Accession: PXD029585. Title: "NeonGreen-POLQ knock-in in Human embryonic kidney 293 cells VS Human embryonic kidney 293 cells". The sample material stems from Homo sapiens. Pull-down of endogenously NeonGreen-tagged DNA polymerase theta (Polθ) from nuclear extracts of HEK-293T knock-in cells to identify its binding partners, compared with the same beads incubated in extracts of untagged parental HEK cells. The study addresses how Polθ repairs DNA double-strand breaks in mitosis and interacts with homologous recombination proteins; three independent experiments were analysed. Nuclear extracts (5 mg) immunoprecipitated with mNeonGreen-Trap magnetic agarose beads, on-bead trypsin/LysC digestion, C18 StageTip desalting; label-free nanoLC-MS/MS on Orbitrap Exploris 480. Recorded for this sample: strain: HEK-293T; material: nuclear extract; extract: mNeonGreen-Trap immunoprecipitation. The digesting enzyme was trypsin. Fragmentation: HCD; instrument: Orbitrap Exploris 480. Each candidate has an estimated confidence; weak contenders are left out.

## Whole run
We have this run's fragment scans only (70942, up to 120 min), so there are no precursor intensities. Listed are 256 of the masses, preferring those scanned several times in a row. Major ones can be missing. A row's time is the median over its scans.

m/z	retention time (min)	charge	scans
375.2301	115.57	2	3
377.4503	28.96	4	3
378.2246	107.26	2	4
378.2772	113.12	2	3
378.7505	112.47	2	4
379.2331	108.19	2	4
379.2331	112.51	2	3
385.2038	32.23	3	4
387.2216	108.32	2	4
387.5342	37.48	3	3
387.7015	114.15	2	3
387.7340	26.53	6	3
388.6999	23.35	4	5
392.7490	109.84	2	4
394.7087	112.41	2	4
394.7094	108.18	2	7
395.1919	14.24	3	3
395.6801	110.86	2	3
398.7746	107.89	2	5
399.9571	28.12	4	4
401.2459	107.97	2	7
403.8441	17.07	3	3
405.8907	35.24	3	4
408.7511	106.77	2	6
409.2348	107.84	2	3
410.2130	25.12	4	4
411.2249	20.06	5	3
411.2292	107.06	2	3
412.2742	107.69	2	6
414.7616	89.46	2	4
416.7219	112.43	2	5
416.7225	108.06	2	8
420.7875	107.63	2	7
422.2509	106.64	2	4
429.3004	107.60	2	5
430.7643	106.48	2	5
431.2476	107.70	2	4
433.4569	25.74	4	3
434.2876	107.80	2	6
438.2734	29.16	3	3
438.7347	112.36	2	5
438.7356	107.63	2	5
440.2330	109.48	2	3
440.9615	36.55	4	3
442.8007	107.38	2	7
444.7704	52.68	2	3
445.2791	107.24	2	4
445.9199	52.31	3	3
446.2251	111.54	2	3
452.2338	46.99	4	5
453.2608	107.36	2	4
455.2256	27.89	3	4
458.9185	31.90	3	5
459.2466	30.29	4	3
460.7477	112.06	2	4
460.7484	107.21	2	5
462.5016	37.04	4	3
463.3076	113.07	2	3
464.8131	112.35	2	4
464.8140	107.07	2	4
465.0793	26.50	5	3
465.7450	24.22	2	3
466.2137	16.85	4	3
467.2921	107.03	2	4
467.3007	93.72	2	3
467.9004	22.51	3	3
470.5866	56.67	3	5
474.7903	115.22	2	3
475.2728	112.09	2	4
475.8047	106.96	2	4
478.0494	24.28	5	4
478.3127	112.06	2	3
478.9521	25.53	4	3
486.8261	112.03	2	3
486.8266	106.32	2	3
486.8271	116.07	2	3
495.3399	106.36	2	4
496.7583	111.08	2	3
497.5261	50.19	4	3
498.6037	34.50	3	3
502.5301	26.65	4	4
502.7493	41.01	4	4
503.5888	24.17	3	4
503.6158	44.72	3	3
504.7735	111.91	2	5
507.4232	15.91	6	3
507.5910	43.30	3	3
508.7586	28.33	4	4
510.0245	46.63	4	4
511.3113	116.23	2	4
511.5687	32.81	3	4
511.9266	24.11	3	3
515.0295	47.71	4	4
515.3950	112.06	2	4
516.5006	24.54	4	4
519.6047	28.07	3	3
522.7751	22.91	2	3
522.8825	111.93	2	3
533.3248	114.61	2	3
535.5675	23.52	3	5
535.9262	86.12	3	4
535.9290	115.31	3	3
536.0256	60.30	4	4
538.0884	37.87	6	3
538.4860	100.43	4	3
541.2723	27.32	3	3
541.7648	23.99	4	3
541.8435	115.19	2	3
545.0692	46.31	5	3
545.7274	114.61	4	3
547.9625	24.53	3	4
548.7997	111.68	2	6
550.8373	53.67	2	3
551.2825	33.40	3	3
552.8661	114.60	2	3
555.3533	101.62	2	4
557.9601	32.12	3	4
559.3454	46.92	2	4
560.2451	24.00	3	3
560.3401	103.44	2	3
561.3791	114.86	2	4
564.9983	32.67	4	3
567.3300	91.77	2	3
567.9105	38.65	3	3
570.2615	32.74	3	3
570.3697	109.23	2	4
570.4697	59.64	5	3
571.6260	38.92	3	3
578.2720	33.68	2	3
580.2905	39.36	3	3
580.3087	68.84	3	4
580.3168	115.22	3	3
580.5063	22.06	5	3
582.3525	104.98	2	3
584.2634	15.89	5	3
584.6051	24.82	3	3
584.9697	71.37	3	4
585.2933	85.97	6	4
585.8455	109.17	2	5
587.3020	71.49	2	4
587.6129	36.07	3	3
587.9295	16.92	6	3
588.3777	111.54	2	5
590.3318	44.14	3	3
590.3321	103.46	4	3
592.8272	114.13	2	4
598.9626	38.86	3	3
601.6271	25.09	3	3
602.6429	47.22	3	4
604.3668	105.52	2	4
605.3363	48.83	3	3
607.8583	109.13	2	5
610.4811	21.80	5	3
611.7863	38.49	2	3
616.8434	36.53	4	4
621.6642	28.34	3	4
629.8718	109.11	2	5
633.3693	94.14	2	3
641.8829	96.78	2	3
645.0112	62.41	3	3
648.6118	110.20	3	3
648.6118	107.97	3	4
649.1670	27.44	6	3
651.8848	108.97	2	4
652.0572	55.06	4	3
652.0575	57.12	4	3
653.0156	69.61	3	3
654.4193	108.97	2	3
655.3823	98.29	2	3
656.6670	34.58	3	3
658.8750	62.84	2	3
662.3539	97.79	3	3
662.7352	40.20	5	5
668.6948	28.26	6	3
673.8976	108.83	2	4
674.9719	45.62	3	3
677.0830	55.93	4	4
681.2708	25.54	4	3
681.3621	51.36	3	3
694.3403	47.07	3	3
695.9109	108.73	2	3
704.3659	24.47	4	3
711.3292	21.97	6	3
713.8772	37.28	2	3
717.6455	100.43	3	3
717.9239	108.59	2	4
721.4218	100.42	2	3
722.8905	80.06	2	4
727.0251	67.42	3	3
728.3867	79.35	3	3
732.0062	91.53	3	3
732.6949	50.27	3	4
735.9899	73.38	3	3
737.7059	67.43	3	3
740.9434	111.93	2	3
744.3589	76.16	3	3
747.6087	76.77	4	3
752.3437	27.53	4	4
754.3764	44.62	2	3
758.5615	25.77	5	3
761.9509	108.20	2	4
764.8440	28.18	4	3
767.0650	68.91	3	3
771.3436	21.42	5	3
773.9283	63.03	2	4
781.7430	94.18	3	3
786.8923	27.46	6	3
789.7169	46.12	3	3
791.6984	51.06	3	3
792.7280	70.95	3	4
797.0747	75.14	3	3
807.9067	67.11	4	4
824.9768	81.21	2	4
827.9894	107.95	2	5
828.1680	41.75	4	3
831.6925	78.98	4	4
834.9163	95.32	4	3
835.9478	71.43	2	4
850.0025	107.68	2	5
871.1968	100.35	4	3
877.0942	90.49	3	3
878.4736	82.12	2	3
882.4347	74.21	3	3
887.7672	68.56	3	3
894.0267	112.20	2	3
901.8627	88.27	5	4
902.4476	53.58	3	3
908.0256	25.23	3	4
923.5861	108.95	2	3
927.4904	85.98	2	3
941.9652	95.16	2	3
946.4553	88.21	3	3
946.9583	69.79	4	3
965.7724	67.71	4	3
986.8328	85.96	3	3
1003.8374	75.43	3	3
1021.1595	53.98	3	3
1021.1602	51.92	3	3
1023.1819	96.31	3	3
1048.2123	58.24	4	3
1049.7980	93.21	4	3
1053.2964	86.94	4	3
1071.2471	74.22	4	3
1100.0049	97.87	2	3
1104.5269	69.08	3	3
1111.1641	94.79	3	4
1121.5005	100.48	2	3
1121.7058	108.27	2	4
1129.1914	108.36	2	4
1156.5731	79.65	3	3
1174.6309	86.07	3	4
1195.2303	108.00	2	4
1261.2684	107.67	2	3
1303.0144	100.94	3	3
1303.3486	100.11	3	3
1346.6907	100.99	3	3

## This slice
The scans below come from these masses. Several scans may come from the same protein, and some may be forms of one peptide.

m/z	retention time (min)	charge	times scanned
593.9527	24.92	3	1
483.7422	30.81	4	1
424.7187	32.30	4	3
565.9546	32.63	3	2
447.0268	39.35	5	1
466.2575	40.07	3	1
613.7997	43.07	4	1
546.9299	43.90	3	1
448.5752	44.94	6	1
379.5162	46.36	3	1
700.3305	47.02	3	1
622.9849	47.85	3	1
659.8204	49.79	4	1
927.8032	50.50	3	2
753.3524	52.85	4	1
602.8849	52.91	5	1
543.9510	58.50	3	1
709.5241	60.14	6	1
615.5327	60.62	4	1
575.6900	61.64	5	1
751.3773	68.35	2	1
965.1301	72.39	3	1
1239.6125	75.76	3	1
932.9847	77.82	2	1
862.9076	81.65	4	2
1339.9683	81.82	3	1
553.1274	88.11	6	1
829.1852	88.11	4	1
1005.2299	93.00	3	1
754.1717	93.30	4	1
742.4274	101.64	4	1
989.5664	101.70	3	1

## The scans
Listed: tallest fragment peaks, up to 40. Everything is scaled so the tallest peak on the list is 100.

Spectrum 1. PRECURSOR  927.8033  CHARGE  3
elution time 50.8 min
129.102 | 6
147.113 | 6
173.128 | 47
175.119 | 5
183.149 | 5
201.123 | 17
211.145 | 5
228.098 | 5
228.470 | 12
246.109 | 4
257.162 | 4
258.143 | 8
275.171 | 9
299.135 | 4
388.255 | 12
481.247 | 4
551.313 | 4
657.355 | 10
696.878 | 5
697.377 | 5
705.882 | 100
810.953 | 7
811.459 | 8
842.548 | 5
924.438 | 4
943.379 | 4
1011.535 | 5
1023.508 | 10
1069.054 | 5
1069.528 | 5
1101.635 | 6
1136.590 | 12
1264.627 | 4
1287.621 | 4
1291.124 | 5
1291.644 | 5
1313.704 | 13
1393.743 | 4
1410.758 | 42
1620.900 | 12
Best match: SISGTAQDGNTEPLPPDSGDKNLVIQK
Probability: 90%
Source protein: Transcriptional regulator Kaiso (ZBTB33, Q86T24)
Peak annotations: 129.102: y1-H2O | 147.113: y1 | 173.128: a2 | 183.149: internal-PL-CO | 201.123: b2 | 211.145: internal-PL | 228.098: internal-SGT-H2O | 246.109: internal-SGT | 257.162: y2-H2O | 258.143: y2-NH3 | 275.171: y2 | 388.255: y3 | 551.313: y10++ | 657.355: y12++ | 696.878: y13-H2O++ | 697.377: y13-NH3++ | 705.882: y13++ | 810.953: y15++ | 811.459: y15++ M+1 | 842.548: y7 | 1011.535: y19++ | 1069.054: y20++ | 1101.635: y10 | 1291.124: y25++ | 1313.704: y12 | 1393.743: y13-NH3 | 1410.758: y13 | 1620.900: y15

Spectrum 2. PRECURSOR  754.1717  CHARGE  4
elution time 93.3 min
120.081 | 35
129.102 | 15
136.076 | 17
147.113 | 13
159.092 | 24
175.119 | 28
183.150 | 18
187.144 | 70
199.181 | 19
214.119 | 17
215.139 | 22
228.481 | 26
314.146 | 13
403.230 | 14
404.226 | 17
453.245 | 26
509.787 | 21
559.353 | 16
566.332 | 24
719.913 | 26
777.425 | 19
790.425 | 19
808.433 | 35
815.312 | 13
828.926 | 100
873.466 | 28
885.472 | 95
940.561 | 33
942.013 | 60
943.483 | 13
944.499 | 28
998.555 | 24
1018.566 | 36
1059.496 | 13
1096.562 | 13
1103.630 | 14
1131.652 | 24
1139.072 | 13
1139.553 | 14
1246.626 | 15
Best match: TQLQHSLPLLLICDNLRDPGNLGTILR
Probability: 90%
Source protein: rRNA methyltransferase 3, mitochondrial (MRM3, Q9HC36)
Peak annotations: 175.119: y1 | 187.144: internal-TI-CO | 215.139: internal-TI | 453.245: b8++ | 509.787: b9++ | 559.353: y5 | 566.332: b10++ | 719.913: y13++ | 777.425: y14++ | 790.425: b7-H2O | 808.433: b7 | 828.926: y15++ | 885.472: y16++ | 940.561: y9 | 942.013: y17++ | 998.555: y18++ | 1018.566: b9 | 1103.630: y20++ | 1131.652: b10

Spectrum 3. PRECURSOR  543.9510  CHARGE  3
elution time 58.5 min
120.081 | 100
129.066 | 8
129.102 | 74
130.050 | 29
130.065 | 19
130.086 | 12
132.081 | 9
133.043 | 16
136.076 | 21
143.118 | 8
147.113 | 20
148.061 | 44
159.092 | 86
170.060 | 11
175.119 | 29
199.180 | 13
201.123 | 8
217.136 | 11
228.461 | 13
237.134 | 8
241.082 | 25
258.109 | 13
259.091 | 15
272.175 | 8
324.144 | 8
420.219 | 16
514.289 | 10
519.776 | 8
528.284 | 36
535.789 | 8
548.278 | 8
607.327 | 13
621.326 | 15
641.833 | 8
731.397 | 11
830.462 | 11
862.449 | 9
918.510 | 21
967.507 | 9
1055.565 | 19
Best match: KLFSQNTVHWLQE
Probability: 90%
Source protein: FAST kinase domain-containing protein 3, mitochondrial (FASTKD3, Q14CZ7)
Peak annotations: 120.081: imm F | 130.050: y1-H2O | 148.061: y1 | 159.092: imm W | 201.123: internal-TV | 237.134: internal-VH | 258.109: y2-H2O | 259.091: y2-NH3 | 324.144: internal-HW | 519.776: b9-NH3++ | 528.284: b9++ | 621.326: b10++ | 918.510: b8 | 1055.565: b9

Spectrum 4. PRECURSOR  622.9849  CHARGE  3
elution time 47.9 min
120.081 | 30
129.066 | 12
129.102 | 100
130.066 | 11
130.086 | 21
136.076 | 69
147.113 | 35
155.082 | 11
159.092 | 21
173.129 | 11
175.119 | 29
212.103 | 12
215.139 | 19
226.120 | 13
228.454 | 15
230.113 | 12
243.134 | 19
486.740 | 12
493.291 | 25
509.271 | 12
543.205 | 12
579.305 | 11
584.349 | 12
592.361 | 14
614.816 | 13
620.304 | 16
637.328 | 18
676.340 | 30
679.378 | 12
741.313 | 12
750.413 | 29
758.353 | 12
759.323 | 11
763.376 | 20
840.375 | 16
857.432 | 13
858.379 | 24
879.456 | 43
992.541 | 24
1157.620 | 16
Best match: QETSDKSVIELQQYAK
Probability: 85%
Source protein: Microprocessor complex subunit DGCR8 (DGCR8, Q8WYQ5)
Peak annotations: 129.102: y1-H2O | 130.086: y1-NH3 | 136.076: imm Y | 147.113: y1 | 230.113: a2 | 509.271: y4 | 543.205: b5-H2O | 620.304: y5-NH3 | 637.328: y5 | 750.413: y6 | 858.379: b8-NH3 | 879.456: y7 | 992.541: y8

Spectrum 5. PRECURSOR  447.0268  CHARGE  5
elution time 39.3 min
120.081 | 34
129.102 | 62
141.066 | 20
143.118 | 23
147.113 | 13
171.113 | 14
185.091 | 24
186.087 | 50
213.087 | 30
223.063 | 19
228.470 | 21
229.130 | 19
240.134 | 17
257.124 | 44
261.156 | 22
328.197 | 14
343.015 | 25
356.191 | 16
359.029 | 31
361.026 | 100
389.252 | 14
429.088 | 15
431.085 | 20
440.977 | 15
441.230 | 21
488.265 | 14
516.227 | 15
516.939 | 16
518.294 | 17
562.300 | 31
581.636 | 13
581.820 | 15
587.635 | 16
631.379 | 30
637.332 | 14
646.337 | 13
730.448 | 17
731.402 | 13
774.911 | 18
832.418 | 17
Best match: GGAAVDPDSGLEHSAHVLEKGGK
Probability: 99%
Source protein: Poly [ADP-ribose] polymerase 1 (PARP1, P09874)
Peak annotations: 129.102: y1-H2O | 147.113: y1 | 186.087: b3 | 229.130: a4 | 257.124: b4 | 261.156: y3 | 328.197: a5 | 356.191: b5 | 389.252: y4 | 516.939: y15+++ | 518.294: y5 | 581.820: y11++ | 587.635: y17+++ | 631.379: y6 | 637.332: y12-H2O++ | 646.337: y12++ | 730.448: y7 | 731.402: y14++ | 774.911: y15++ | 832.418: y16++

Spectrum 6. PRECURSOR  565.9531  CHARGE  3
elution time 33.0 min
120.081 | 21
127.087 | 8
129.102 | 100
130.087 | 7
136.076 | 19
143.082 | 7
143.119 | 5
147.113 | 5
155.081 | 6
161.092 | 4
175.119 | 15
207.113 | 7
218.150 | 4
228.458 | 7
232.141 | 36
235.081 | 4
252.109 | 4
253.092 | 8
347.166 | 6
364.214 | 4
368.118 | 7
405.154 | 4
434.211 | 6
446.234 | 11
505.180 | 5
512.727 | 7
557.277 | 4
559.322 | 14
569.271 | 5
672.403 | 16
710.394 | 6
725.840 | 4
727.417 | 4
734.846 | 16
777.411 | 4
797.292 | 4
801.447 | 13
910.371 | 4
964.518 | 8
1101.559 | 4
Best match: VKHDDHYELIVDGR
Probability: 99%
Source protein: Transcriptional regulator Kaiso (ZBTB33, Q86T24)
Peak annotations: 136.076: imm Y | 175.119: y1 | 232.141: y2 | 253.092: internal-HD | 347.166: y3 | 368.118: internal-HDD | 446.234: y4 | 505.180: internal-HDDH | 512.727: b8++ | 559.322: y5 | 569.271: b9++ | 672.403: y6 | 725.840: y12-H2O++ | 734.846: y12++ | 801.447: y7 | 964.518: y8 | 1101.559: y9

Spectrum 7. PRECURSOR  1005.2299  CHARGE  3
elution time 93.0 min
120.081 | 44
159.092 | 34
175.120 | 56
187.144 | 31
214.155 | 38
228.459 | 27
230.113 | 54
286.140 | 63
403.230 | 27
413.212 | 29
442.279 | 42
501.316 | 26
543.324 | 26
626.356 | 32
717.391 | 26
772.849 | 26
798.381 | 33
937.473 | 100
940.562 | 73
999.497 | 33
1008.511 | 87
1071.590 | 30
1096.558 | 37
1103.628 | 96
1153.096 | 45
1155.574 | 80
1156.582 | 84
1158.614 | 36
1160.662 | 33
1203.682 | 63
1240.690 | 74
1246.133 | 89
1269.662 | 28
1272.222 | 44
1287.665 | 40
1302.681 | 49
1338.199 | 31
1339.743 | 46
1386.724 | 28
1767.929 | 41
The same neutral mass as scan 2, in a different charge state and at about the same time. The peaks in common include that scan's y1, y9 and y20++.
Best match: TQLQHSLPLLLICDNLRDPGNLGTILR
Probability: 60%
Source protein: rRNA methyltransferase 3, mitochondrial (MRM3, Q9HC36), if the peptide is right
Peak annotations: 175.120: y1 | 230.113: b2 | 940.562: y9 | 1103.628: y20++ | 1203.682: y22++ | 1272.222: y23++

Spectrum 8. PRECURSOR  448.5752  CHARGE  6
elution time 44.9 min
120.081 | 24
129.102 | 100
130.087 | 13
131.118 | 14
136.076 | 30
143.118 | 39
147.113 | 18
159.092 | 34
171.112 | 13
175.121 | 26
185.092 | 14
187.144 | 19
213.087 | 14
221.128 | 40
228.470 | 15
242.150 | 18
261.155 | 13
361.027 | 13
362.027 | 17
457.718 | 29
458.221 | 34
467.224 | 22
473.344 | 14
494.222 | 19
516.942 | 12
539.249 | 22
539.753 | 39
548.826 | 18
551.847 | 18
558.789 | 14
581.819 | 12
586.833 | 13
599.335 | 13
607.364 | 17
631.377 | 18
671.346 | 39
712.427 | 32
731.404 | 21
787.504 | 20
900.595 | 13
Against scan 5, this peptide measures about 455.31 Da heavier. The peaks in common include scan 5's y1, y3, y6, y11++ and y15+++.
Best match: LTLKGGAAVDPDSGLEHSAHVLEKGGK
Probability: 90%
Source protein: Poly [ADP-ribose] polymerase 1 (PARP1, P09874)
Peak annotations: 129.102: y1-H2O | 130.087: y1-NH3 | 147.113: y1 | 187.144: a2 | 261.155: y3 | 516.942: y15+++ | 581.819: y11++ | 631.377: y6

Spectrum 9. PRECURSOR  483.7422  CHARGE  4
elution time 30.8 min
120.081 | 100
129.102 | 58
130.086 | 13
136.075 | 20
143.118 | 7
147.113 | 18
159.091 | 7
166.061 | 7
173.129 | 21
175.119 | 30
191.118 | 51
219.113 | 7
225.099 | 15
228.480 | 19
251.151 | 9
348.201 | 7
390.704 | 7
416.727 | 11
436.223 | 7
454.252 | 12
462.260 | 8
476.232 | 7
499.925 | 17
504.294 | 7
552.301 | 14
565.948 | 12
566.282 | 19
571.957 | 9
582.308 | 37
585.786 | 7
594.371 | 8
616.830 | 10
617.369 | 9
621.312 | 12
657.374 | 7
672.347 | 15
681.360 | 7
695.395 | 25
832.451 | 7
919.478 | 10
Best match: AFESHQELASHLQAHAR
Probability: 99%
Source protein: Zinc finger protein 646 (ZNF646, O15015)
Peak annotations: 120.081: imm F | 175.119: y1 | 191.118: a2 | 219.113: b2 | 225.099: internal-SH | 251.151: internal-HL | 348.201: y6++ | 416.727: y7++ | 454.252: y4 | 499.925: y13+++ | 552.301: y10++ | 571.957: y15+++ | 582.308: y5 | 616.830: y11++ | 672.347: y12-NH3++ | 695.395: y6 | 832.451: y7 | 919.478: y8

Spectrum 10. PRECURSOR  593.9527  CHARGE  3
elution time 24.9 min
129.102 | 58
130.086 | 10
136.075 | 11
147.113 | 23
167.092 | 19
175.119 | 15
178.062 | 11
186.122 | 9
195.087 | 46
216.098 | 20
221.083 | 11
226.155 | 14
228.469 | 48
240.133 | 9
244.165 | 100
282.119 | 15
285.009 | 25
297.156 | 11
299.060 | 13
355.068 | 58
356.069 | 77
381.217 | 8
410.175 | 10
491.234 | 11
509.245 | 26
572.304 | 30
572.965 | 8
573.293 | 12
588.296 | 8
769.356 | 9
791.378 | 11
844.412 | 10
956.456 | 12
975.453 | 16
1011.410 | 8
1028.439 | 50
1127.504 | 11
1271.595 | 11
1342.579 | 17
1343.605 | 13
Best match: GHSQVPAQMEEARDPK
Probability: 99%
Source protein: Zinc finger protein 646 (ZNF646, O15015)
Peak annotations: 129.102: y1-H2O | 130.086: y1-NH3 | 147.113: y1 | 167.092: a2 | 195.087: b2 | 226.155: y2-H2O | 244.165: y2 | 282.119: b3 | 297.156: internal-PAQ | 410.175: b4 | 491.234: b5-H2O | 509.245: b5 | 844.412: y7 | 975.453: y8 | 1271.595: y11

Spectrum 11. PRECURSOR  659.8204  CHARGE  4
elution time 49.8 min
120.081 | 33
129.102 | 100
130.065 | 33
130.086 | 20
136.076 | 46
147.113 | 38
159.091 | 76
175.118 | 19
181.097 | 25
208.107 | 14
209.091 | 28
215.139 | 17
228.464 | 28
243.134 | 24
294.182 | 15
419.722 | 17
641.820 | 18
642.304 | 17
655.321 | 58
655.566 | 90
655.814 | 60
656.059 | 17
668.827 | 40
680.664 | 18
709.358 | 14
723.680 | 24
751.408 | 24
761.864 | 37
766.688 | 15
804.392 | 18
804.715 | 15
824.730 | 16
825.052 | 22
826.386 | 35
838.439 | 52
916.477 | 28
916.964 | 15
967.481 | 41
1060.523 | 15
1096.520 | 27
Best match: QPLEESASRAPSTWEESGLRYDK
Probability: 90%
Source protein: rRNA methyltransferase 3, mitochondrial (MRM3, Q9HC36)
Peak annotations: 129.102: y1-H2O | 130.086: y1-NH3 | 136.076: imm Y | 147.113: y1 | 159.091: imm W | 208.107: b2-H2O | 209.091: b2-NH3 | 215.139: internal-LE-CO | 243.134: internal-LE | 419.722: y7++ | 655.321: p-H2O++++ | 655.566: p-NH3++++ | 655.814: p-NH3++++ M+1 | 656.059: p-NH3++++ M+2 | 668.827: b13-H2O++ | 680.664: y18+++ | 723.680: y19+++ | 751.408: y6 | 761.864: b14-H2O++ | 766.688: y20+++ | 804.392: y21+++ | 826.386: b15-H2O++ | 838.439: y7 | 967.481: y8 | 1096.520: y9

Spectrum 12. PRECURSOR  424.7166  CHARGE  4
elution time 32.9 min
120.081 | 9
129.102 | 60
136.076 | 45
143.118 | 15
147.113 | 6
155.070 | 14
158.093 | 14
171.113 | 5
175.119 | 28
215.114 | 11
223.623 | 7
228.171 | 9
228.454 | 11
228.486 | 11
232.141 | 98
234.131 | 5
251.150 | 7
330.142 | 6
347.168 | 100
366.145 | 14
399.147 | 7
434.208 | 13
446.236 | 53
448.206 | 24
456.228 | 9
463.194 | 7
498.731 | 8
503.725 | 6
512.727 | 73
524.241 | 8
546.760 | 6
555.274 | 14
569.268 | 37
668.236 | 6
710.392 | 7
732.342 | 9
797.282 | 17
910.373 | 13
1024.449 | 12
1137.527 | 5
The same neutral mass as scan 6, at another charge and at about the same time. The peaks in common include that scan's b8++, b9++, y1, y2, y3 and y4.
Best match: VKHDDHYELIVDGR
Probability: 98%
Source protein: Transcriptional regulator Kaiso (ZBTB33, Q86T24)
Peak annotations: 136.076: imm Y | 158.093: y1-NH3 | 175.119: y1 | 215.114: y2-NH3 | 223.623: y4++ | 228.171: b2 | 232.141: y2 | 330.142: y3-NH3 | 347.168: y3 | 446.236: y4 | 448.206: b7++ | 503.725: b8-H2O++ | 512.727: b8++ | 569.268: b9++ | 732.342: b6 | 1024.449: b8 | 1137.527: b9

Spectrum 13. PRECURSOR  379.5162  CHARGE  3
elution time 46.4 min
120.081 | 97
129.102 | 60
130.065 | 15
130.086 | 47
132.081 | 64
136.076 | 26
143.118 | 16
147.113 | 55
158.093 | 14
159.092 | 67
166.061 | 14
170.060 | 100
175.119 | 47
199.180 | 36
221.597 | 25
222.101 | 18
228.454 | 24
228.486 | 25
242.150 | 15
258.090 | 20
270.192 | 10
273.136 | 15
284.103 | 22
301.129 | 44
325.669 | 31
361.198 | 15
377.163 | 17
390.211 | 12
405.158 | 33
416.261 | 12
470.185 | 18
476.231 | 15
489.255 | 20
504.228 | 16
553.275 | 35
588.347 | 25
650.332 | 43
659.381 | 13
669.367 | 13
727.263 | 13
Best match: WYHPGCFVK
Probability: 90%
Source protein: Poly [ADP-ribose] polymerase 1 (PARP1, P09874)
Peak annotations: 120.081: imm F | 129.102: y1-H2O | 130.086: y1-NH3 | 136.076: imm Y | 147.113: y1 | 159.092: imm W | 258.090: internal-PGC | 325.669: y6++ | 405.158: internal-PGCF | 504.228: internal-PGCFV | 553.275: y5 | 650.332: y6

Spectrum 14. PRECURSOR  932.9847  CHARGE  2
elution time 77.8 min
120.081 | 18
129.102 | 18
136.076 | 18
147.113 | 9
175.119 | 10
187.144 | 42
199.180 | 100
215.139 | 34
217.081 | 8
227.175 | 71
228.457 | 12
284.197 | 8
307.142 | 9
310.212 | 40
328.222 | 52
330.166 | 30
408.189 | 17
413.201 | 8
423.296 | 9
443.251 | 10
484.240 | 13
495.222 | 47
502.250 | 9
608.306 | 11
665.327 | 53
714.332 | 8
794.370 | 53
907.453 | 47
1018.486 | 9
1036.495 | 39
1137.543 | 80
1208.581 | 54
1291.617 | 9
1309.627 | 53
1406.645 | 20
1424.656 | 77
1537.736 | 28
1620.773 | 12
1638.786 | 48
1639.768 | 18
Best match: IITLDTATEIEGLSTGCK
Probability: 99%
Source protein: Transcriptional regulator Kaiso (ZBTB33, Q86T24)
Peak annotations: 129.102: y1-H2O | 147.113: y1 | 187.144: internal-IT-CO | 199.180: a2 | 215.139: internal-IT | 217.081: internal-DT | 227.175: b2 | 307.142: y3 | 310.212: b3-H2O | 328.222: b3 | 330.166: internal-TLD | 408.189: y4 | 423.296: b4-H2O | 443.251: internal-ITLD | 495.222: y5 | 608.306: y6 | 665.327: y7 | 794.370: y8 | 907.453: y9 | 1018.486: y10-H2O | 1036.495: y10 | 1137.543: y11 | 1208.581: y12 | 1291.617: y13-H2O | 1309.627: y13 | 1406.645: y14-H2O | 1424.656: y14 | 1537.736: y15 | 1620.773: y16-H2O | 1638.786: y16

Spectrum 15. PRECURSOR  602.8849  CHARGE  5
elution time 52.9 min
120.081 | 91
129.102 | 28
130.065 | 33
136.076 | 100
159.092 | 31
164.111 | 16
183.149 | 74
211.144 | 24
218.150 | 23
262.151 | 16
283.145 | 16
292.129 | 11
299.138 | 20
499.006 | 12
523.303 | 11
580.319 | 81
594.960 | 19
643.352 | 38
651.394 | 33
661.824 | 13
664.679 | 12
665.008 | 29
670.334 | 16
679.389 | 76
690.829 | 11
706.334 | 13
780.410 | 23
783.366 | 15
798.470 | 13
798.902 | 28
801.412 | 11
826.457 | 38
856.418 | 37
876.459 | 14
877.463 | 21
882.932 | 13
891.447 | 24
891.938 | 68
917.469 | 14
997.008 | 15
Best match: QTSEEKPKDSEELEYFNHISIEDSR
Probability: 60%
Source protein: Microprocessor complex subunit DGCR8 (DGCR8, Q8WYQ5), if the peptide is right
Peak annotations: 120.081: imm F | 136.076: imm Y | 262.151: y2 | 299.138: b3-H2O | 690.829: y11++ | 706.334: y6 | 783.366: b7-NH3 | 801.412: y7-H2O

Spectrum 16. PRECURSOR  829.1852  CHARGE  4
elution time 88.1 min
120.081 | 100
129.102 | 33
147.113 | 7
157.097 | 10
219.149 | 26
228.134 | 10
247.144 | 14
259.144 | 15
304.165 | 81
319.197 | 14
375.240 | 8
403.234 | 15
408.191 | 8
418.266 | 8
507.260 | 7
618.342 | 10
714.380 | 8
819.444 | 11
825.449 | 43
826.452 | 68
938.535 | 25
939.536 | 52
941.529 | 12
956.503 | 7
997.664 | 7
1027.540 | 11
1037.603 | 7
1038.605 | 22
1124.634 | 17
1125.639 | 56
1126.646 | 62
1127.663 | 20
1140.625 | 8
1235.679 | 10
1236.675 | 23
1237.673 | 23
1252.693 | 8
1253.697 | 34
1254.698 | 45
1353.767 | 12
Best match: VKFEDIKDWSDLVTPQGIMGIFAKPDHVK
Probability: 60%
Source protein: rRNA methyltransferase 3, mitochondrial (MRM3, Q9HC36), if the peptide is right
Peak annotations: 120.081: imm F | 129.102: y1-H2O | 147.113: y1 | 375.240: b3 | 714.380: b6-H2O | 819.444: y15++ | 941.529: y8 | 1027.540: b18-H2O++
Probably mixed in: GVFVQSVLPYFVATK, 2+, precursor 827.97. Ions: 157.097: b2 | 304.165: b3 | 319.197: y3 | 403.234: b4 | 418.266: y4 | 825.449: y7 | 938.535: y8 | 1037.603: y9 | 1124.634: y10 | 1252.693: y11

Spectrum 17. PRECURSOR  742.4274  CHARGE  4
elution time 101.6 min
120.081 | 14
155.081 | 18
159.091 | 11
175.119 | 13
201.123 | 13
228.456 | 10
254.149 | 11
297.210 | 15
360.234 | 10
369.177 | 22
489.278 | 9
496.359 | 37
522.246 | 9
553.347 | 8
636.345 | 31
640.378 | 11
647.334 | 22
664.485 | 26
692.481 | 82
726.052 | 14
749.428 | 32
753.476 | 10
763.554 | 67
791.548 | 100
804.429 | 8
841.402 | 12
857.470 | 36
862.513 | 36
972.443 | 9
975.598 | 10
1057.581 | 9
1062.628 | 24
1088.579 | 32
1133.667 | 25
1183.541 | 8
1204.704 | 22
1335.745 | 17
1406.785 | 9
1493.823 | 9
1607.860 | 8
Best match: RLLIPVVPGVDSLNSAMAASILLFEGKR
Probability: 99%
Source protein: rRNA methyltransferase 3, mitochondrial (MRM3, Q9HC36)
Peak annotations: 120.081: imm F | 155.081: internal-PG | 175.119: y1 | 201.123: internal-SL | 254.149: internal-VPG | 297.210: b5++ | 360.234: y3 | 369.177: internal-PGVD | 489.278: y4 | 496.359: b4 | 636.345: y5 | 664.485: a6 | 692.481: b6 | 726.052: y21+++ | 749.428: y6 | 763.554: a7 | 791.548: b7 | 804.429: y15++ | 862.513: y7 | 975.598: y8 | 1062.628: y9 | 1088.579: y21++ | 1133.667: y10 | 1204.704: y11 | 1335.745: y12 | 1406.785: y13 | 1493.823: y14 | 1607.860: y15

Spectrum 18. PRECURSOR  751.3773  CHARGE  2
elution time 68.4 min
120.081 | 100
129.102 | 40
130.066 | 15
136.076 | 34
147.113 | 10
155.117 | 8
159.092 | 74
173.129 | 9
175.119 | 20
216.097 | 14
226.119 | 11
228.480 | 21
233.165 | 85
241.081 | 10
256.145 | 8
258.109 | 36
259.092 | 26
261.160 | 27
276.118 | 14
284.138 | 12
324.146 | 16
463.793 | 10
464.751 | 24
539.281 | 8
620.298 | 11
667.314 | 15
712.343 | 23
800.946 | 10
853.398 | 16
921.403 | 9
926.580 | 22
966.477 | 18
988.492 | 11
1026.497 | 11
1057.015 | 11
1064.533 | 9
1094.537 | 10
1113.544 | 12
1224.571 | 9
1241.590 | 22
Best match: LFSQNTVHWLQE
Probability: 90%
Source protein: FAST kinase domain-containing protein 3, mitochondrial (FASTKD3, Q14CZ7)
Peak annotations: 120.081: imm F | 159.092: imm W | 216.097: internal-SQ | 233.165: a2 | 258.109: y2-H2O | 259.092: y2-NH3 | 261.160: b2 | 276.118: y2 | 324.146: internal-HW | 712.343: y5 | 1026.497: y8 | 1113.544: b9 | 1224.571: y10-NH3 | 1241.590: y10

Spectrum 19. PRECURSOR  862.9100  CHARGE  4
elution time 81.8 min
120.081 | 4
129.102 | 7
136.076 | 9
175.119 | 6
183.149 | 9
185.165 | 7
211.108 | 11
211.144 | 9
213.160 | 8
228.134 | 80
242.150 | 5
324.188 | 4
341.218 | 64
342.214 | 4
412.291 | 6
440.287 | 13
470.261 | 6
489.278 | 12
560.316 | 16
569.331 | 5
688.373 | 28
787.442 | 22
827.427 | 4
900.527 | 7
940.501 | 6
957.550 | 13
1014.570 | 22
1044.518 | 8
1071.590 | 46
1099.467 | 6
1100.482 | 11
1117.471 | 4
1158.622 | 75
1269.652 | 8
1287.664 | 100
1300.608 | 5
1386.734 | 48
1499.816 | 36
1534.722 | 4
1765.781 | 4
Best match: SKDEAQDNGATIMPIITESFSLSAEDYEMKK
Probability: 60%
Source protein: Transcriptional regulator Kaiso (ZBTB33, Q86T24), if the peptide is right
Peak annotations: 120.081: imm F | 129.102: y1-H2O | 136.076: imm Y | 1044.518: y18++ | 1099.467: b11-H2O | 1100.482: y9 | 1117.471: b11 | 1300.608: y11 | 1534.722: y13

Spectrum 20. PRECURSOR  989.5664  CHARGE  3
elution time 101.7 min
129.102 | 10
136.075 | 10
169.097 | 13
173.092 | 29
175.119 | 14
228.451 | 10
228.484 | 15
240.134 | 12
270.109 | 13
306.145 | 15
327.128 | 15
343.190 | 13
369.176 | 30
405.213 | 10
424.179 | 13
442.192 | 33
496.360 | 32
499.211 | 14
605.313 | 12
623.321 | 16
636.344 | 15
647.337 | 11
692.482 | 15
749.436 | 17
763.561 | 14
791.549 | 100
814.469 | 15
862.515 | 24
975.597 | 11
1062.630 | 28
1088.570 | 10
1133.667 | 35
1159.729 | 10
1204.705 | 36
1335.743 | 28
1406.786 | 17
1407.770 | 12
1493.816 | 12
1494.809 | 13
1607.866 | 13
Same neutral mass as scan 17, at another charge and at about the same time. The peaks in common include that scan's y9, y10, y11, y12, y13, y14, y15 and y21++.
Best match: RLLIPVVPGVDSLNSAMAASILLFEGKR
Probability: 99%
Source protein: rRNA methyltransferase 3, mitochondrial (MRM3, Q9HC36)
Peak annotations: 175.119: y1 | 369.176: internal-PGVD | 496.360: b4 | 636.344: y5 | 692.482: b6 | 749.436: y6 | 791.549: b7 | 862.515: y7 | 975.597: y8 | 1062.630: y9 | 1088.570: y21++ | 1133.667: y10 | 1159.729: b11 | 1204.705: y11 | 1335.743: y12 | 1406.786: y13 | 1493.816: y14 | 1494.809: y14 M+1 | 1607.866: y15

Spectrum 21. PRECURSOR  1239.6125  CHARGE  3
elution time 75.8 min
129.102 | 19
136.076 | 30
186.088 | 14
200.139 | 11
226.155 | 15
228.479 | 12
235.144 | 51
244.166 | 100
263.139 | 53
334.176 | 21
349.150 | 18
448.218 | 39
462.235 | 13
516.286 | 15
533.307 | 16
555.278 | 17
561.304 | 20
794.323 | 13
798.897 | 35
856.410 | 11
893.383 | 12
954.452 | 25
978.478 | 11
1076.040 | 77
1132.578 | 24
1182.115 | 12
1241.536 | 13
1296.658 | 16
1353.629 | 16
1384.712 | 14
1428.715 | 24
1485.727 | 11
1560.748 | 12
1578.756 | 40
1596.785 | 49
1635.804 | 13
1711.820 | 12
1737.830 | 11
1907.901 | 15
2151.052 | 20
Best match: VYANIGEDTYDIVIPVKDDPDEGEARLENEIPK
Probability: 90%
Source protein: Transcriptional regulator Kaiso (ZBTB33, Q86T24)
Peak annotations: 129.102: y1-H2O | 136.076: imm Y | 186.088: internal-AN | 226.155: y2-H2O | 235.144: a2 | 244.166: y2 | 263.139: b2 | 334.176: b3 | 349.150: internal-YAN | 448.218: b4 | 462.235: internal-YANI | 533.307: a5 | 555.278: internal-PVKDD | 561.304: b5 | 798.897: y14++ | 856.410: y15++ | 1076.040: y19++ | 1132.578: y20++ | 1182.115: y21++ | 1241.536: b11 | 1384.712: y12 | 1485.727: y26++ | 1578.756: y28++ | 1596.785: y14 | 1711.820: y15 | 2151.052: y19

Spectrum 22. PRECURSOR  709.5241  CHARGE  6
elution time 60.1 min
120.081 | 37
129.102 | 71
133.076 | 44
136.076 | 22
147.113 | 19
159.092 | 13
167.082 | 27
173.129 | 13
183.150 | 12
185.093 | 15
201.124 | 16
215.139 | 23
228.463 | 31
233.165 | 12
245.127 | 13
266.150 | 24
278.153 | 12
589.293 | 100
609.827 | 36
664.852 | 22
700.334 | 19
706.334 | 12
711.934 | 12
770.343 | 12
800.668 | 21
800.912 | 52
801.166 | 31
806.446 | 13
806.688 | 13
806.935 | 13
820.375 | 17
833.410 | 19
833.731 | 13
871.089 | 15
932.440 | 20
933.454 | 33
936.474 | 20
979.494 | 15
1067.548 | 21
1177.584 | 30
Best match: QGVGENGQPSVPPAPLLLAETTHKEEEDPTTTLDHRPYK
Probability: 60%
Source protein: Zinc finger protein 646 (ZNF646, O15015), if the peptide is right
Peak annotations: 129.102: y1-H2O | 136.076: imm Y | 147.113: y1 | 664.852: y11++ | 770.343: b8 | 871.089: y22+++

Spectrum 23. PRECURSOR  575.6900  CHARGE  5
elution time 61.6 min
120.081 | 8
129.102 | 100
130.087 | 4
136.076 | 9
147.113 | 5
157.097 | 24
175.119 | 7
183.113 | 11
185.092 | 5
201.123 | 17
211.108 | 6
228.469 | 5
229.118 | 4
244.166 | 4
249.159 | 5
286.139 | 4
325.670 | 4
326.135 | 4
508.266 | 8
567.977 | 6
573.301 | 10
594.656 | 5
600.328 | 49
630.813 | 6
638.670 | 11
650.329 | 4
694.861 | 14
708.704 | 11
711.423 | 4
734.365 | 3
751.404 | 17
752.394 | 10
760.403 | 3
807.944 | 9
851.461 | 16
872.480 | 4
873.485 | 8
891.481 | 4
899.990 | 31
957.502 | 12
Against scan 13, this peptide measures about 1737.89 Da heavier. Shared peaks include that scan's y1, y6 and y6++.
Best match: KMVDPEKPQLGMIDRWYHPGCFVK
Probability: 60%
Source protein: Poly [ADP-ribose] polymerase 1 (PARP1, P09874), if the peptide is right
Peak annotations: 120.081: imm F | 129.102: y1-H2O | 130.087: y1-NH3 | 136.076: imm Y | 147.113: y1 | 325.670: y6++ | 650.329: y6

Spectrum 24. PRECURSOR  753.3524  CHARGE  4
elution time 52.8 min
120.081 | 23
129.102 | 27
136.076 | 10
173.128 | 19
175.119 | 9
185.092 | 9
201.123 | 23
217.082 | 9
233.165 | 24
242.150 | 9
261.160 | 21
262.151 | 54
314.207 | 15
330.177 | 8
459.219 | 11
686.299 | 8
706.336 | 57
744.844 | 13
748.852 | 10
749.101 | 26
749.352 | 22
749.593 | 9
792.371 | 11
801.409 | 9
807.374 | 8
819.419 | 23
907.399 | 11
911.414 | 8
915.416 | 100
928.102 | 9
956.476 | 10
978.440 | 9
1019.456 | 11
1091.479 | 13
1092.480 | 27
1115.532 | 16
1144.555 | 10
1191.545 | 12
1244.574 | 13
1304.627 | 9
Best match: QTSEEKPKDSEELEYFNHISIEDSR
Probability: 60%
Source protein: Microprocessor complex subunit DGCR8 (DGCR8, Q8WYQ5), if the peptide is right
Peak annotations: 120.081: imm F | 136.076: imm Y | 175.119: y1 | 262.151: y2 | 314.207: internal-ISI | 686.299: b6-NH3 | 706.336: y6 | 748.852: p-H2O++++ | 749.101: p-NH3++++ | 749.352: p-NH3++++ M+1 | 801.409: y7-H2O | 819.419: y7 | 956.476: y8 | 1019.456: b17-NH3++ | 1244.574: b21-NH3++

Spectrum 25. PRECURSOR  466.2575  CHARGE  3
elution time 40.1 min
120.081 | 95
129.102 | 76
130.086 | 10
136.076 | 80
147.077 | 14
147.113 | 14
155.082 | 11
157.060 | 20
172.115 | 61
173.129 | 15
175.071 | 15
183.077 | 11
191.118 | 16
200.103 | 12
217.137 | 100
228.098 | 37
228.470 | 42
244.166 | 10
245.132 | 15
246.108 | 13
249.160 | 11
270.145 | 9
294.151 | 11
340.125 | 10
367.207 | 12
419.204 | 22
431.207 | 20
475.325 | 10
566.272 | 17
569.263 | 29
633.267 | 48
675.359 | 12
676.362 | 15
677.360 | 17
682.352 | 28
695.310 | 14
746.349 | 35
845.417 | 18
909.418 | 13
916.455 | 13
Best match: RFDFEQVTVKK
Probability: 99%
Source protein: Microprocessor complex subunit DGCR8 (DGCR8, Q8WYQ5)
Peak annotations: 120.081: imm F | 129.102: y1-H2O | 130.086: y1-NH3 | 147.113: y1 | 419.204: b3 | 475.325: y4 | 566.272: b4 | 695.310: b5
Probably mixed in: MLSSAYISDHM[Oxidation]K, 3+, precursor 466.88. Ions: 245.132: b2 | 294.151: y2 | 431.207: y3 | 633.267: y5 | 746.349: y6 | 909.418: y7

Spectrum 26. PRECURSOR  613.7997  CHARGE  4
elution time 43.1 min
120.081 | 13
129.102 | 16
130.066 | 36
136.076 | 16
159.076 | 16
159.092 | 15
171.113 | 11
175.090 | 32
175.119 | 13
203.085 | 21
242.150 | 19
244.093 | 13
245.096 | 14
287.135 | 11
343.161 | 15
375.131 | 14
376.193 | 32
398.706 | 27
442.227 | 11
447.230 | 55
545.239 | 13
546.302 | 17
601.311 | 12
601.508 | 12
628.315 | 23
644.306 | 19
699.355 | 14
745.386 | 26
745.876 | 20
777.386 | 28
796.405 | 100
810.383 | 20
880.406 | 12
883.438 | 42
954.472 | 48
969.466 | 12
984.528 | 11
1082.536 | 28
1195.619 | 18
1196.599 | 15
Best match: ISFVQHQQQHQEEWTVAGSGR
Probability: 90%
Source protein: a variant or close relative of Zinc finger protein 646 (ZNF646, O15015)
Peak annotations: 120.081: imm F | 159.092: imm W | 175.119: y1 | 376.193: y4 | 447.230: y5 | 546.302: y6 | 810.383: b13++

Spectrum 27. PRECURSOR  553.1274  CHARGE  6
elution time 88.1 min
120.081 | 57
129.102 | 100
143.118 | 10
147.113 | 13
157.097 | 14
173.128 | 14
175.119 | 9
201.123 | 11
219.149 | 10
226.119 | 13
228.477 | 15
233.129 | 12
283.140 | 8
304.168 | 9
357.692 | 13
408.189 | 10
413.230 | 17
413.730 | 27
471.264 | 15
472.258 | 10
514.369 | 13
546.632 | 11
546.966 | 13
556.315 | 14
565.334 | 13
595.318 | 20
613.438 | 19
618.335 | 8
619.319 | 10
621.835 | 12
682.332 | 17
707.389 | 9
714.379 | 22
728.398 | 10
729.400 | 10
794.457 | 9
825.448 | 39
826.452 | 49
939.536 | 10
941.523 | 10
Best match: VKFEDIKDWSDLVTPQGIMGIFAKPDHVK
Probability: 90%
Source protein: rRNA methyltransferase 3, mitochondrial (MRM3, Q9HC36)
Peak annotations: 120.081: imm F | 129.102: y1-H2O | 147.113: y1 | 283.140: internal-PQG | 357.692: b6-H2O++ | 471.264: y8++ | 546.632: y15+++ | 546.966: y15+++ M+1 | 556.315: y10++ | 595.318: y5 | 619.319: b5 | 621.835: y11++ | 682.332: b11++ | 714.379: b6-H2O | 794.457: y7 | 941.523: y8
Probably mixed in: GVFVQSVLPYFVATK, 3+, precursor 552.31. Ions: 157.097: b2 | 304.168: b3 | 565.334: y5 | 728.398: y6 | 825.448: y7

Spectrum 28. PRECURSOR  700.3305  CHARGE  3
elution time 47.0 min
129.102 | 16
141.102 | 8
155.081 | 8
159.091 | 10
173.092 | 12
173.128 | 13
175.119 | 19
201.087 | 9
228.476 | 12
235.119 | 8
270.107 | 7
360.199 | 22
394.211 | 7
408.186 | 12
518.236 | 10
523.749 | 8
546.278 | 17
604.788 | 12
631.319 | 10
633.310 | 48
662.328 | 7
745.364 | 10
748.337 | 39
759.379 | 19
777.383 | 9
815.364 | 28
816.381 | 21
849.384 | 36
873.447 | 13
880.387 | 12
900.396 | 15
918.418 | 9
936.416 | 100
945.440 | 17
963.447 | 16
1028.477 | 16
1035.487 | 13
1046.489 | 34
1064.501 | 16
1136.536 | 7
Best match: EATPHLQGETVSTDSWGQR
Probability: 99%
Source protein: Zinc finger protein 646 (ZNF646, O15015)
Peak annotations: 159.091: imm W | 173.092: a2 | 175.119: y1 | 201.087: b2 | 235.119: internal-PH | 360.199: y3 | 518.236: b5-H2O | 523.749: b10-H2O++ | 546.278: y4 | 631.319: b6-H2O | 633.310: y5 | 662.328: internal-PHLQGE | 748.337: y6 | 759.379: b7-H2O | 777.383: b7 | 849.384: y7 | 936.416: y8 | 945.440: b9-H2O | 963.447: b9 | 1035.487: y9 | 1046.489: b10-H2O | 1064.501: b10 | 1136.536: y10

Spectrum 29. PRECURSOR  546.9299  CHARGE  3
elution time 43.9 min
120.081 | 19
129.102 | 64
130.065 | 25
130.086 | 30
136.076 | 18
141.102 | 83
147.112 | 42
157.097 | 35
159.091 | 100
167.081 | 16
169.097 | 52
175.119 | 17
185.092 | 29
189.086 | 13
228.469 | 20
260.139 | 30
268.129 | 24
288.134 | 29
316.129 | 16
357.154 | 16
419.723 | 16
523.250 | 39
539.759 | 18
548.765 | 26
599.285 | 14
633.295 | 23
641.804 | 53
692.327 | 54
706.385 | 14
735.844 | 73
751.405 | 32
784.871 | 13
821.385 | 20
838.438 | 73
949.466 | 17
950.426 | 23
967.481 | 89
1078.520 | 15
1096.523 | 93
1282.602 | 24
Relative to scan 11, this peptide measures about 997.48 Da lighter. Recurring here: scan 11's y1, y6, y7, y7++, y8 and y9.
Best match: APSTWEESGLRYDK
Probability: 99%
Source protein: rRNA methyltransferase 3, mitochondrial (MRM3, Q9HC36)
Peak annotations: 129.102: y1-H2O | 130.086: y1-NH3 | 136.076: imm Y | 141.102: a2 | 147.112: y1 | 157.097: internal-PS-CO | 159.091: imm W | 167.081: internal-PS-H2O | 169.097: b2 | 185.092: internal-PS | 189.086: internal-ST | 260.139: internal-TW-CO | 288.134: internal-TW | 316.129: internal-WE | 419.723: y7++ | 523.250: y13+++ | 539.759: y9-H2O++ | 548.765: y9++ | 633.295: y10-NH3++ | 641.804: y10++ | 692.327: y11++ | 735.844: y12++ | 751.405: y6 | 838.438: y7 | 949.466: y8-H2O | 967.481: y8 | 1078.520: y9-H2O | 1096.523: y9 | 1282.602: y10

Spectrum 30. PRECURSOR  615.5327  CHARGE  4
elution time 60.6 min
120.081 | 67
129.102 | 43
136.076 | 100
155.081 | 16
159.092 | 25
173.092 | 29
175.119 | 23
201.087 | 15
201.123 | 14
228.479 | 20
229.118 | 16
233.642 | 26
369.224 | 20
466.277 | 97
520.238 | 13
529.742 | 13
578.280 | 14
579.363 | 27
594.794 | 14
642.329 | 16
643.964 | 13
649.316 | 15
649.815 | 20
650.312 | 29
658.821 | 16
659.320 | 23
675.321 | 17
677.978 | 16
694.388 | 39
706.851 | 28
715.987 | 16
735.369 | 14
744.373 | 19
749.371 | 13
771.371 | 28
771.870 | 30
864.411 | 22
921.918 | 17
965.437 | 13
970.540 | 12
Best match: EALDTSDWEEKEFGFRGTEGR
Probability: 99%
Source protein: Adrenocortical dysplasia protein homolog (ACD, Q96AP0)
Peak annotations: 120.081: imm F | 159.092: imm W | 173.092: a2 | 175.119: y1 | 201.087: b2 | 578.280: y10++ | 642.329: y11++ | 643.964: y16+++ | 706.851: y12++ | 715.987: y18+++ | 771.371: y13++ | 771.870: y13++ M+1 | 864.411: y14++ | 921.918: y15++ | 965.437: y16++
Probably mixed in: QHEAQHGVTSLQLGYIDLPPPR, 4+, precursor 614.82. Ions: 369.224: y3 | 466.277: y4 | 579.363: y5 | 694.388: y6 | 970.540: y8

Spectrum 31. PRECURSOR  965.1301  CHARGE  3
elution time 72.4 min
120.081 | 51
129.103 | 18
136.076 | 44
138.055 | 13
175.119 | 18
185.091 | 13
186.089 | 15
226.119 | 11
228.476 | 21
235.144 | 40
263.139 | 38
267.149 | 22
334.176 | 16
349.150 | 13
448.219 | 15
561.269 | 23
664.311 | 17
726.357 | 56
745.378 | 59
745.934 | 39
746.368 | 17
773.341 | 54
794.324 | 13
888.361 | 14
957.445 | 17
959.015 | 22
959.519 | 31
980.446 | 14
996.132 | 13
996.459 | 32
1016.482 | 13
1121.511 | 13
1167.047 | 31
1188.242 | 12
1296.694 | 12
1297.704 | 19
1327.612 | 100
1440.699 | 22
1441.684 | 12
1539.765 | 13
Compared with scan 21, this peptide measures about 823.45 Da lighter. The peaks in common include scan 21's b2, b3 and b4. Shifted by that mass, divided by the ion's charge: scan 21's y12 to 561.269 (y5 here), y14 to 773.341 (y7 here), y15 to 888.361 (y8 here), y19 to 1327.612 (y12 here), y19++ to 664.311 (y12++ here).
Best match: VYANIGEDTYDIVIPVKDDPDEGEAR
Probability: 90%
Source protein: Transcriptional regulator Kaiso (ZBTB33, Q86T24)
Peak annotations: 136.076: imm Y | 175.119: y1 | 186.089: internal-AN | 235.144: a2 | 263.139: b2 | 334.176: b3 | 349.150: internal-YAN | 448.219: b4 | 561.269: y5 | 664.311: y12++ | 773.341: y7 | 888.361: y8 | 1327.612: y12 | 1440.699: y13 | 1539.765: y14

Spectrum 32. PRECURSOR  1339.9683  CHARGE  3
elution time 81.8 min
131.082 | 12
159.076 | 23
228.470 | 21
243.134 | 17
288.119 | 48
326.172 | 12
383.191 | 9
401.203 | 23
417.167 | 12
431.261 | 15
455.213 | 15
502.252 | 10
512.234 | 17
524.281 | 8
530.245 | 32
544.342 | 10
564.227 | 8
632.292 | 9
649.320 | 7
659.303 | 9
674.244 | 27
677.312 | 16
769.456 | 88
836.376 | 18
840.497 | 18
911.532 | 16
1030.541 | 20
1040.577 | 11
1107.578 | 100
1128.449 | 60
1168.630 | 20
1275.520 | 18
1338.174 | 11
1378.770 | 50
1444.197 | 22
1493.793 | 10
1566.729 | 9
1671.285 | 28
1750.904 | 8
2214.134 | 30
Best match: SAELEFPLDEPDSMGADPGPPDEKDPLGAEAAPGALGQVK
Probability: 90%
Source protein: Microprocessor complex subunit DGCR8 (DGCR8, Q8WYQ5)
Peak annotations: 131.082: a2 | 159.076: b2 | 243.134: internal-EL | 288.119: b3 | 326.172: internal-PLD | 383.191: b4-H2O | 401.203: b4 | 431.261: y4 | 455.213: internal-PLDE | 502.252: a5 | 512.234: b5-H2O | 524.281: internal-PGALGQ | 530.245: b5 | 544.342: y5 | 649.320: a6 | 659.303: b6-H2O | 677.312: b6 | 769.456: y8 | 840.497: y9 | 911.532: y10 | 1030.541: y21++ | 1040.577: y11 | 1107.578: y23++ | 1168.630: y13 | 1378.770: y15 | 1444.197: y30++ | 1493.793: y16 | 1671.285: y34++ | 2214.134: y23

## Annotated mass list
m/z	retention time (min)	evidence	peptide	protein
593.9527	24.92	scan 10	GHSQVPAQMEEARDPK	ZNF646
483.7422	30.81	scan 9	AFESHQELASHLQAHAR	ZNF646
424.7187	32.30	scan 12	VKHDDHYELIVDGR	ZBTB33
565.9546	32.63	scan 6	VKHDDHYELIVDGR	ZBTB33
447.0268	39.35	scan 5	GGAAVDPDSGLEHSAHVLEKGGK	PARP1
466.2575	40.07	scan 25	RFDFEQVTVKK	DGCR8
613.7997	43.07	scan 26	ISFVQHQQQHQEEWTVAGSGR	a variant or close relative of ZNF646
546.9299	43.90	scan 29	APSTWEESGLRYDK	MRM3
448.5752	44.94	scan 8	LTLKGGAAVDPDSGLEHSAHVLEKGGK	PARP1
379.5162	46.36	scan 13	WYHPGCFVK	PARP1
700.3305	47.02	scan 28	EATPHLQGETVSTDSWGQR	ZNF646
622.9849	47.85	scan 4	QETSDKSVIELQQYAK	DGCR8
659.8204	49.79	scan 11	QPLEESASRAPSTWEESGLRYDK	MRM3
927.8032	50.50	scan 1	SISGTAQDGNTEPLPPDSGDKNLVIQK	ZBTB33
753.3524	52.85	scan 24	QTSEEKPKDSEELEYFNHISIEDSR (uncertain)	DGCR8, if the peptide is right
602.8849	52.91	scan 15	QTSEEKPKDSEELEYFNHISIEDSR (uncertain)	DGCR8, if the peptide is right
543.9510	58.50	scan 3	KLFSQNTVHWLQE	FASTKD3
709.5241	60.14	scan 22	QGVGENGQPSVPPAPLLLAETTHKEEEDPTTTLDHRPYK (uncertain)	ZNF646, if the peptide is right
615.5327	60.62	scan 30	EALDTSDWEEKEFGFRGTEGR	ACD
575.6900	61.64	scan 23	KMVDPEKPQLGMIDRWYHPGCFVK (uncertain)	PARP1, if the peptide is right
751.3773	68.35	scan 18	LFSQNTVHWLQE	FASTKD3
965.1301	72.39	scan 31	VYANIGEDTYDIVIPVKDDPDEGEAR	ZBTB33
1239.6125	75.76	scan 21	VYANIGEDTYDIVIPVKDDPDEGEARLENEIPK	ZBTB33
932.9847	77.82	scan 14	IITLDTATEIEGLSTGCK	ZBTB33
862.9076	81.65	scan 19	SKDEAQDNGATIMPIITESFSLSAEDYEMKK (uncertain)	ZBTB33, if the peptide is right
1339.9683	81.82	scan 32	SAELEFPLDEPDSMGADPGPPDEKDPLGAEAAPGALGQVK	DGCR8
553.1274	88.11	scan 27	VKFEDIKDWSDLVTPQGIMGIFAKPDHVK	MRM3
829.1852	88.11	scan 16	VKFEDIKDWSDLVTPQGIMGIFAKPDHVK (uncertain)	MRM3, if the peptide is right
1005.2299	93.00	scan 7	TQLQHSLPLLLICDNLRDPGNLGTILR (uncertain)	MRM3, if the peptide is right
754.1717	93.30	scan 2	TQLQHSLPLLLICDNLRDPGNLGTILR	MRM3
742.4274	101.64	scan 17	RLLIPVVPGVDSLNSAMAASILLFEGKR	MRM3
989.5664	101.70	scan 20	RLLIPVVPGVDSLNSAMAASILLFEGKR	MRM3

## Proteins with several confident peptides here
- Scans 1, 6, 12, 14, 21 and 31: 5 peptides of Transcriptional regulator Kaiso (ZBTB33, Q86T24). These scans cover residues 125-151, 415-465 and 478-491 of its 672 residues. Scan 19 may belong here too.
- Scans 2, 11, 17, 20, 27 and 29: 5 peptides of rRNA methyltransferase 3, mitochondrial (MRM3, Q9HC36). These scans cover residues 74-96, 168-196, 202-228 and 377-404 of its 420 residues. Scans 7 and 16 may belong here too.
- Scans 3 and 18: 2 peptides of FAST kinase domain-containing protein 3, mitochondrial (FASTKD3, Q14CZ7). These scans cover residues 650-662 of its 662 residues.
- Scans 4, 25 and 32: 3 peptides of Microprocessor complex subunit DGCR8 (DGCR8, Q8WYQ5). These scans cover residues 385-424, 447-457 and 708-723 of its 773 residues. Scans 15 and 24 may belong here too.
- Scans 5, 8 and 13: 3 peptides of Poly [ADP-ribose] polymerase 1 (PARP1, P09874). These scans cover residues 157-165 and 525-551 of its 1014 residues. Scan 23 may belong here too.
- Scans 9, 10, 26 and 28: 4 peptides of Zinc finger protein 646 (ZNF646, O15015) or of its close relatives. Scan 22 may belong here too.